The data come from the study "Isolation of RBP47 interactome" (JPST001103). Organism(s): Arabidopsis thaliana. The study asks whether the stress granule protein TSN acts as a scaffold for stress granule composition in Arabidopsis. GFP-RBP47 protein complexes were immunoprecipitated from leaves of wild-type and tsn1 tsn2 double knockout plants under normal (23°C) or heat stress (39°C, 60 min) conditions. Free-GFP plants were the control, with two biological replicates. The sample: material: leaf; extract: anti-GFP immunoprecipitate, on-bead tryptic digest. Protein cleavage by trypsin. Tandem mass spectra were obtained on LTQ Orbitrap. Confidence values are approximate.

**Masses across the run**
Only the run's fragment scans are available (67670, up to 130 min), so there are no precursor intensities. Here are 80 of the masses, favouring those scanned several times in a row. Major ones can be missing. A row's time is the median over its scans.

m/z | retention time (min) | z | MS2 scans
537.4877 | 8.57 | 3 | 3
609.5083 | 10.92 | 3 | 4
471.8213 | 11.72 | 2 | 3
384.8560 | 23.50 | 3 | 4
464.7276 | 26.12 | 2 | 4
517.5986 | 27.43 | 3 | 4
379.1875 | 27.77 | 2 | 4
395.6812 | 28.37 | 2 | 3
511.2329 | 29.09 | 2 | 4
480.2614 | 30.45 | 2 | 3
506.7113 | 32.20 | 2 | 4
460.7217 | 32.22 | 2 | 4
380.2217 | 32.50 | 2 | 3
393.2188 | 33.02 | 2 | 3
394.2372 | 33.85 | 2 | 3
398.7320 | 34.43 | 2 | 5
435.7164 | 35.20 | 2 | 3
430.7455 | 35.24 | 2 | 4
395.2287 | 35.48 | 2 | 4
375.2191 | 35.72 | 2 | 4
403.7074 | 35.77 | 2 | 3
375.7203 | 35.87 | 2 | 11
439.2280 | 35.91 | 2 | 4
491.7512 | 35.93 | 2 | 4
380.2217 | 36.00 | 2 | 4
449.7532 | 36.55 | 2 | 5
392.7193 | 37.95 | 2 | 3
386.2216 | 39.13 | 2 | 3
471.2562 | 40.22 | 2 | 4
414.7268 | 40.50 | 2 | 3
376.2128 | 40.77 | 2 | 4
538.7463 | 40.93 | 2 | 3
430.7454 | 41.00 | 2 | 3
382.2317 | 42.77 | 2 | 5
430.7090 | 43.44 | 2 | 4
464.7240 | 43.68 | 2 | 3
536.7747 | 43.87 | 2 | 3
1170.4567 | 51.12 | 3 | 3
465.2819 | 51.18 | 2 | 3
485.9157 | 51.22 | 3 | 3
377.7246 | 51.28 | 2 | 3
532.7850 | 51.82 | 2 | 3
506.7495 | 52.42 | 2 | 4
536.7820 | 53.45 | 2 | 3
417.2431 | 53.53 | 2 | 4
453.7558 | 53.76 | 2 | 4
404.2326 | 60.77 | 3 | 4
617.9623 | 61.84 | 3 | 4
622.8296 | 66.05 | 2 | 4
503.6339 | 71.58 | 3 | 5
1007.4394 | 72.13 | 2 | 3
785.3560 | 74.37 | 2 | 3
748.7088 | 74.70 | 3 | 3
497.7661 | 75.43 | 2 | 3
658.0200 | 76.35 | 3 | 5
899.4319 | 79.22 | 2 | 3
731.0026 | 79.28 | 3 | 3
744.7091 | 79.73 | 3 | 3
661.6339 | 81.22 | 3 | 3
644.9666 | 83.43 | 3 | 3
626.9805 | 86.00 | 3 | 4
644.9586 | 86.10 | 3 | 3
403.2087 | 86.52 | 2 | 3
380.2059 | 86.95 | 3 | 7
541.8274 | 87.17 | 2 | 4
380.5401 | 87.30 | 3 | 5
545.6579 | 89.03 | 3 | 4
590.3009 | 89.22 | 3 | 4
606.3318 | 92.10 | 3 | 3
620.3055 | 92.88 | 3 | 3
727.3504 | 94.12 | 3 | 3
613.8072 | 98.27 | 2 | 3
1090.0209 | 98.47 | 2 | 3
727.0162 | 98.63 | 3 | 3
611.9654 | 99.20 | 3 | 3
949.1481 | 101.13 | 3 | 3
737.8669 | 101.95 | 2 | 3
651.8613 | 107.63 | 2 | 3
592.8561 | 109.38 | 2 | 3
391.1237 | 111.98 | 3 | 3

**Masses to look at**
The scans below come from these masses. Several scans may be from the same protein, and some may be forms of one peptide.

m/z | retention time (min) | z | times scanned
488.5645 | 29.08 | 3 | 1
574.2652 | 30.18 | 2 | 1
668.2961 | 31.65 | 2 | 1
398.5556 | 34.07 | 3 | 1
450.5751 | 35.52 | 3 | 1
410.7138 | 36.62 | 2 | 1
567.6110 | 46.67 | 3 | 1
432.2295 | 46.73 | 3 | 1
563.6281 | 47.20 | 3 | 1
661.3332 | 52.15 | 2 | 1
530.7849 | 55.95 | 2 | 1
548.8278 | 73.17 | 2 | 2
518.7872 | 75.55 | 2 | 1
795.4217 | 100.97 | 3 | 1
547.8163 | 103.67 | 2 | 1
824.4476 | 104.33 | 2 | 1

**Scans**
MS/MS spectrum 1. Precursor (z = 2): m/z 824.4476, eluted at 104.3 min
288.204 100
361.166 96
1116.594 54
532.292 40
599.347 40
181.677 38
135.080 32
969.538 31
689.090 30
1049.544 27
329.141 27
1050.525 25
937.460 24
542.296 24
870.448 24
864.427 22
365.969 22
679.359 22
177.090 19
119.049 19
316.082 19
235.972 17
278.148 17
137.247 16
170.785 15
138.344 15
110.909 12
Peaks accounted for:
| m/z | ion |
|---|---|
| 288.204 | y2 |
| 532.292 | b5 |
| 599.347 | y5 |
| 679.359 | b6 |
| 969.538 | y8 |
| 1049.544 | b9 |
| 1116.594 | y9 |
Leading candidate: (-17.03)-QLVAHFQEIPVDLR
Match probability: 90%

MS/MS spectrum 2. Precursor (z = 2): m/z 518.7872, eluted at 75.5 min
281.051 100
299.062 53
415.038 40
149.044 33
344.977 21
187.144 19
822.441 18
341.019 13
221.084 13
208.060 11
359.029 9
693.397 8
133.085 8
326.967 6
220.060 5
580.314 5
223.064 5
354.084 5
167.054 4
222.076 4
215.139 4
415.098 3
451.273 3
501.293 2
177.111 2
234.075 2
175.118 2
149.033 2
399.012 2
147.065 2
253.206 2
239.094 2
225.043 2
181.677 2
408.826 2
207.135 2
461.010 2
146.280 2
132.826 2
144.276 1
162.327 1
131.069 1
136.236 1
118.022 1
Peaks accounted for:
| m/z | ion |
|---|---|
| 175.118 | y1 |
| 187.144 | a2 |
| 215.139 | b2 |
| 451.273 | y3 |
| 580.314 | y4 |
| 693.397 | y5 |
| 822.441 | y6 |
Leading candidate: TLEIEYIR
Match probability: 90%

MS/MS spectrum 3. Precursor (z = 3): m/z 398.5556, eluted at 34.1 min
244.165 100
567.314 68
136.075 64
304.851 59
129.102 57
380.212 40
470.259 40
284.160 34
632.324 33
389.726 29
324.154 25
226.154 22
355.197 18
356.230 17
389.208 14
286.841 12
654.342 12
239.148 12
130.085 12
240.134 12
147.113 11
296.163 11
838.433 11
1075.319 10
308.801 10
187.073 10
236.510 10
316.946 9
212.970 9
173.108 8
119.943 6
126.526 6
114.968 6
Peaks accounted for:
| m/z | ion |
|---|---|
| 129.102 | y1-H2O |
| 130.085 | y1-NH3 |
| 147.113 | y1 |
| 226.154 | y2-H2O |
| 244.165 | y2 |
| 284.160 | y5 2+ |
| 324.154 | int. PPE |
| 355.197 | y3-H2O |
| 356.230 | b3 |
| 470.259 | y4 |
| 567.314 | y5 |
| 654.342 | y6 |
| 838.433 | y8 |
Leading candidate: VKQPSSPPEPK
Match probability: 99%

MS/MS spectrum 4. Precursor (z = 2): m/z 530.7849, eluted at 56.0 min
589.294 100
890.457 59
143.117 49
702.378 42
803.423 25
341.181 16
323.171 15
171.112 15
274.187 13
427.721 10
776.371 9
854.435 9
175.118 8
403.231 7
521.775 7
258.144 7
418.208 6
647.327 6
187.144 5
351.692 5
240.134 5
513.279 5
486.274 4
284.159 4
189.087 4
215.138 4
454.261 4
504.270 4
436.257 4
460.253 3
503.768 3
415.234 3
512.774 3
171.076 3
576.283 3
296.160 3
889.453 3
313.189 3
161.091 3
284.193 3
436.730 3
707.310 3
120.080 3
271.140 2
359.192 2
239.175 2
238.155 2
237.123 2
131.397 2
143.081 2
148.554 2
Peaks accounted for:
| m/z | ion |
|---|---|
| 143.117 | a2 |
| 161.091 | int. ST-CO |
| 171.076 | int. ST-H2O |
| 171.112 | b2 |
| 175.118 | y1 |
| 187.144 | int. TI-CO |
| 189.087 | int. ST |
| 215.138 | int. TI |
| 240.134 | b3-H2O |
| 258.144 | b3 |
| 274.187 | y2 |
| 341.181 | b4-H2O |
| 351.692 | y6 2+ |
| 359.192 | b4 |
| 403.231 | y3 |
| 436.730 | y8-H2O 2+ |
| 454.261 | b5-H2O |
| 521.775 | p-H2O 2+ |
| 589.294 | y5 |
| 702.378 | y6 |
| 803.423 | y7 |
| 890.457 | y8 |
Leading candidate: GLSTIGEEVR
Match probability: 99%

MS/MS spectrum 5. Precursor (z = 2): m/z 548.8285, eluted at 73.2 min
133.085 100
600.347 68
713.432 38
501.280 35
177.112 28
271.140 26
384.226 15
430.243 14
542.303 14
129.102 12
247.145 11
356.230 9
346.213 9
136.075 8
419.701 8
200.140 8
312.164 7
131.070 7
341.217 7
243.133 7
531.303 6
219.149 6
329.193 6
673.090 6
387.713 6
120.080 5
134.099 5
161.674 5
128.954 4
Peaks accounted for:
| m/z | ion |
|---|---|
| 129.102 | a2 |
| 271.140 | b3 |
| 312.164 | y3-NH3 |
| 329.193 | y3 |
| 341.217 | int. NLL |
| 356.230 | a4 |
| 384.226 | b4 |
| 430.243 | y4 |
| 501.280 | y5 |
| 600.347 | y6 |
| 713.432 | y7 |
Leading candidate: GVNLLVATPGR
Match probability: 99%

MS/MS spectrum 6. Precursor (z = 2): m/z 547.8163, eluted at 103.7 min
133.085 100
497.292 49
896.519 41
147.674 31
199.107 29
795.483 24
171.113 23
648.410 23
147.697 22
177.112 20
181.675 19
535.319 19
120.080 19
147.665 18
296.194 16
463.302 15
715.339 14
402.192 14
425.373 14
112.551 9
Peaks accounted for:
| m/z | ion |
|---|---|
| 120.080 | imm. F |
| 171.113 | a2 |
| 199.107 | b2 |
| 497.292 | y8 2+ |
| 535.319 | y4 |
| 648.410 | y5 |
| 795.483 | y6 |
| 896.519 | y7 |
Leading candidate: TPTFLQFIK
Match probability: 99%

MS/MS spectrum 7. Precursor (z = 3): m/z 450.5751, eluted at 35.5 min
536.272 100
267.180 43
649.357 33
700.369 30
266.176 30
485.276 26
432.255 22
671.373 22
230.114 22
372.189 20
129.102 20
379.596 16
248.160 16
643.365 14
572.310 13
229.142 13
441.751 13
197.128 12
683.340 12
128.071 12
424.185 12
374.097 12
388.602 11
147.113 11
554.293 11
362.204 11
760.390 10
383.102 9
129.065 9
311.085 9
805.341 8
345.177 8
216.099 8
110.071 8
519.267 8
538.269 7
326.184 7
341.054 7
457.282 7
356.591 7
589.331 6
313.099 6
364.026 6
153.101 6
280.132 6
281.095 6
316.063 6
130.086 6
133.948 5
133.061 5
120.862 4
Peaks accounted for:
| m/z | ion |
|---|---|
| 129.102 | y1-H2O |
| 130.086 | y1-NH3 |
| 147.113 | y1 |
| 216.099 | int. SQ |
| 248.160 | y2 |
| 345.177 | y3-NH3 |
| 362.204 | y3 |
| 372.189 | b3 |
| 457.282 | a4 |
| 485.276 | b4 |
| 536.272 | y5 |
| 538.269 | y10-NH3 2+ |
| 554.293 | b5-H2O |
| 572.310 | b5 |
| 649.357 | y6 |
| 683.340 | b6-NH3 |
| 700.369 | b6 |
| 760.390 | y7-NH3 |
Leading candidate: KQDISQISSNTK isolated at M+1
Match probability: 99%

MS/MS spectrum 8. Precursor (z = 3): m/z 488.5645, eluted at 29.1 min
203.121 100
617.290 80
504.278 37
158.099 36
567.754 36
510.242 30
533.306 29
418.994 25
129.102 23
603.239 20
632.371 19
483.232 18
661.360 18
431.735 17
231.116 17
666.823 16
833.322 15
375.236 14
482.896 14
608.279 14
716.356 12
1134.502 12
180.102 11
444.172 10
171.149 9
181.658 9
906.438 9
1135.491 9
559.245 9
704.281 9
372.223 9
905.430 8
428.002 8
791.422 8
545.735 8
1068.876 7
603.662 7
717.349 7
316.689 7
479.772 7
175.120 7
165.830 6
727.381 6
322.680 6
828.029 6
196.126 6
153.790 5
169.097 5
Peaks accounted for:
| m/z | ion |
|---|---|
| 129.102 | y1-H2O |
| 203.121 | a2 |
| 231.116 | b2 |
| 372.223 | y3-NH3 |
| 444.172 | int. VDND |
| 510.242 | y9 2+ |
| 533.306 | y5 |
| 567.754 | y10 2+ |
| 608.279 | y11-H2O 2+ |
| 617.290 | y11 2+ |
| 661.360 | y6 |
| 666.823 | y12 2+ |
| 905.430 | y8 |
| 906.438 | y8 isotope |
| 1134.502 | y10 |
Leading candidate: MVVDNDEQGSNKK
Match probability: 99%
Likely also present: SRDEDTEKEISR, charge 3, m/z 488.90; its peaks: y1 175.120, y3 375.236, y4 504.278, b5 603.239, y5 632.371, b6 704.281, b7 833.322

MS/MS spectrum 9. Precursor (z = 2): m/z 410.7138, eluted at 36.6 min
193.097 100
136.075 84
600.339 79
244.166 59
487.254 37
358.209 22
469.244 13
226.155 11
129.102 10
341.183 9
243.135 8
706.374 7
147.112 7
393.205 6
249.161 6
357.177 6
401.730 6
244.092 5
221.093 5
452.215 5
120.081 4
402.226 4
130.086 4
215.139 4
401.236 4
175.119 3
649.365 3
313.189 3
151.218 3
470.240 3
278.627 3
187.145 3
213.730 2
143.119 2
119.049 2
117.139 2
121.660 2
Peaks accounted for:
| m/z | ion |
|---|---|
| 129.102 | y1-H2O |
| 130.086 | y1-NH3 |
| 136.075 | imm. Y |
| 147.112 | y1 |
| 193.097 | a2 |
| 215.139 | int. IE-CO |
| 221.093 | b2 |
| 226.155 | y2-H2O |
| 243.135 | int. IE |
| 244.092 | int. EN |
| 244.166 | y2 |
| 341.183 | y3-NH3 |
| 357.177 | int. IEN |
| 358.209 | y3 |
| 469.244 | y4-H2O |
| 487.254 | y4 |
| 600.339 | y5 |
Leading candidate: GYIENPK
Match probability: 99%

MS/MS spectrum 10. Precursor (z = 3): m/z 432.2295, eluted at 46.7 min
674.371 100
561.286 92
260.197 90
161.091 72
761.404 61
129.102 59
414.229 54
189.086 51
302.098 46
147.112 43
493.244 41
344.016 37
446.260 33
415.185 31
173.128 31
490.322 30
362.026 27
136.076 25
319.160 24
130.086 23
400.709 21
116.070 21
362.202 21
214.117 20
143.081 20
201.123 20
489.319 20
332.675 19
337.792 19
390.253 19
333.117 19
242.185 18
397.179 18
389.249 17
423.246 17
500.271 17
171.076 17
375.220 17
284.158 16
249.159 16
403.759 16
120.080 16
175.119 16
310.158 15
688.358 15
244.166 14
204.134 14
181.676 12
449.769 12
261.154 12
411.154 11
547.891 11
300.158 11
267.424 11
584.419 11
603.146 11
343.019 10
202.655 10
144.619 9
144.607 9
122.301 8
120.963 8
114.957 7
Peaks accounted for:
| m/z | ion |
|---|---|
| 129.102 | y1-H2O |
| 130.086 | y1-NH3 |
| 147.112 | y1 |
| 242.185 | b2 |
| 261.154 | y2 |
| 362.202 | y3 |
| 493.244 | y4 |
| 500.271 | b4 |
| 688.358 | b6 |
Leading candidate: KLEETSIMTNK isolated at M+1
Match probability: 90%

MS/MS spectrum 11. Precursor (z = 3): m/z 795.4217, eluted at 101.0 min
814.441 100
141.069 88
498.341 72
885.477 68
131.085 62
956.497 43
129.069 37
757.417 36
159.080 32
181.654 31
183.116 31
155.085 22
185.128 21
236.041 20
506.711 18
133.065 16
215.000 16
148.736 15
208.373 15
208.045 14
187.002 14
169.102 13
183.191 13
Peaks accounted for:
| m/z | ion |
|---|---|
| 185.128 | b2 |
| 498.341 | y4 |
| 757.417 | y7 |
| 814.441 | y8 |
| 885.477 | y9 |
Leading candidate: ALNTVDVGGESSALIAAGGSDPILR isolated at M+1
Match probability: 90%

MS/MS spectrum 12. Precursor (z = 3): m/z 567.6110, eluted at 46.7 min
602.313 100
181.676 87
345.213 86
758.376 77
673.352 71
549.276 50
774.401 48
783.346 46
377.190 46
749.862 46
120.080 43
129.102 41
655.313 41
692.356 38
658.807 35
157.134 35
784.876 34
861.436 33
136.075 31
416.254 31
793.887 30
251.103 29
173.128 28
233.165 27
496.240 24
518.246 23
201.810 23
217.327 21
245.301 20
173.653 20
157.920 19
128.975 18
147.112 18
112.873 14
Peaks accounted for:
| m/z | ion |
|---|---|
| 120.080 | imm. F |
| 129.102 | y1-H2O |
| 136.075 | imm. Y |
| 147.112 | y1 |
| 345.213 | y3 |
| 416.254 | y4 |
| 602.313 | y6 |
| 655.313 | b5 |
| 673.352 | y7 |
| 774.401 | y8 |
| 861.436 | y9 |
Leading candidate: FKDYTPSSTADAAPTK isolated at M+1
Match probability: 99%

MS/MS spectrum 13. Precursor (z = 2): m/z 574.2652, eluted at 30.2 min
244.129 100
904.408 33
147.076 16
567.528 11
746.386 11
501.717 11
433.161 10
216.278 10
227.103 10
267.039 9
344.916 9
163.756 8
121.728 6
Peaks accounted for:
| m/z | ion |
|---|---|
| 147.076 | y1 |
| 227.103 | y2-NH3 |
| 244.129 | y2 |
| 904.408 | b10 |
Leading candidate: GQTSSASVDAPQ
Match probability: 60%
Runners-up: other [40%]

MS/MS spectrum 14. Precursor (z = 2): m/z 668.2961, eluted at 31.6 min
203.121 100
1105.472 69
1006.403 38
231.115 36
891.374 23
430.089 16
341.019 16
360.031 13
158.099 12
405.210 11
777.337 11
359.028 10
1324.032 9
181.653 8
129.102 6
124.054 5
Compared with scan 8, this peptide measures about 128.09 Da lighter. Recurring here: scan 8's b2. Moved by the same mass: that scan's y5 to 405.210 (y4 here), y8 to 777.337 (y7 here), y10 to 1006.403 (y9 here).
Peaks accounted for:
| m/z | ion |
|---|---|
| 129.102 | y1-H2O |
| 203.121 | a2 |
| 231.115 | b2 |
| 405.210 | y4 |
| 777.337 | y7 |
| 891.374 | y8 |
| 1006.403 | y9 |
| 1105.472 | y10 |
Leading candidate: MVVDNDEQGSNK
Match probability: 90%

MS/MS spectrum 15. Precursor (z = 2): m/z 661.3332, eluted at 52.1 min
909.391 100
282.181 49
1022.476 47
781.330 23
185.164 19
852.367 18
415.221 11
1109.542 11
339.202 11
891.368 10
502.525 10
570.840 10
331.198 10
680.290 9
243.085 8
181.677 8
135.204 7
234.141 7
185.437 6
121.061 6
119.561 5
Peaks accounted for:
| m/z | ion |
|---|---|
| 282.181 | b3-H2O |
| 680.290 | y6 |
| 781.330 | y7 |
| 852.367 | y8 |
| 891.368 | y9-H2O |
| 909.391 | y9 |
| 1022.476 | y10 |
Leading candidate: LSVIGATSDSESR
Match probability: 90%

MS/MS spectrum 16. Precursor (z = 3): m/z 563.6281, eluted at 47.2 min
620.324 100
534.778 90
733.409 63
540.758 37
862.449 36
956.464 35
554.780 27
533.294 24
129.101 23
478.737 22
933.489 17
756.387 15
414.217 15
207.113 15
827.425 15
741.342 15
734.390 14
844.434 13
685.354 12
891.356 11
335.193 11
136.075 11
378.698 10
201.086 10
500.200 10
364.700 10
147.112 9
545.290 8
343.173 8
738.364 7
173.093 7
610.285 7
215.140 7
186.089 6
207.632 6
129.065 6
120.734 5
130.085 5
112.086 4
Peaks accounted for:
| m/z | ion |
|---|---|
| 129.101 | b2 2+ |
| 130.085 | y1-NH3 |
| 147.112 | y1 |
| 173.093 | int. EA-CO |
| 201.086 | int. EA |
| 378.698 | b7 2+ |
| 414.217 | b8 2+ |
| 478.737 | b9 2+ |
| 500.200 | int. PSDEA |
| 533.294 | y5 |
| 620.324 | y6 |
| 685.354 | b6 |
| 733.409 | y7 |
| 756.387 | b7 |
| 827.425 | b8 |
| 844.434 | y8-H2O |
| 862.449 | y8 |
| 933.489 | y9 |
| 956.464 | b9 |
Leading candidate: KKPSDEAAEISGTVEK
Match probability: 99%

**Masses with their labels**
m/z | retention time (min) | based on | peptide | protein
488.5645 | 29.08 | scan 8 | MVVDNDEQGSNKK | FKBP53
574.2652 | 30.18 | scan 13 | GQTSSASVDAPQ (uncertain) | TAF2, if the peptide is right
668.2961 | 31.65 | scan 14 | MVVDNDEQGSNK | FKBP53
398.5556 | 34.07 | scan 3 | VKQPSSPPEPK | At1g54220
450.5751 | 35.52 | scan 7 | KQDISQISSNTK isolated at M+1 | FKBP53
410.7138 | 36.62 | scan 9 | GYIENPK | At1g54220 (or a close relative)
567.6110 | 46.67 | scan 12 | FKDYTPSSTADAAPTK isolated at M+1 | At1g54220
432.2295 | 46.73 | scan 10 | KLEETSIMTNK isolated at M+1 | RH27
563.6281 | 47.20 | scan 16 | KKPSDEAAEISGTVEK | FKBP53
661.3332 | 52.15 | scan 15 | LSVIGATSDSESR | TAF2
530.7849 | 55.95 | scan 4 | GLSTIGEEVR | At1g54220 (or a close relative)
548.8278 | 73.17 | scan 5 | GVNLLVATPGR | RH27
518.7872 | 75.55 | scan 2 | TLEIEYIR | WDR12
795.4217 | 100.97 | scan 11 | ALNTVDVGGESSALIAAGGSDPILR isolated at M+1 | WDR12
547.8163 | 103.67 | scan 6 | TPTFLQFIK | RH27
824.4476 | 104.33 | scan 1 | (-17.03)-QLVAHFQEIPVDLR | TIF3F1

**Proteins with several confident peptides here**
- Scans 2 and 11: 2 peptides of Ribosome biogenesis protein WDR12 homolog (WDR12, Q9LF27). These scans cover residues 89-96 and 314-338 of its 433 residues.
- Scans 3, 4, 9 and 12: 4 peptides of Dihydrolipoyllysine-residue acetyltransferase component 3 of pyruvate dehydrogenase complex, mitochondrial (At1g54220, Q5M729). These scans cover residues 196-211, 224-234, 424-433 and 529-535 of its 539 residues. 2 of the peptides could also come from a close relative.
- Scans 5, 6 and 10: 3 peptides of DEAD-box ATP-dependent RNA helicase 27 (RH27, Q9SB89). These scans cover residues 144-154, 276-286 and 440-448 of its 633 residues.
- Scans 7, 8, 14 and 16: 4 peptides of Peptidyl-prolyl cis-trans isomerase FKBP53 (FKBP53, Q93ZG9). These scans cover residues 235-247, 296-307 and 338-353 of its 477 residues.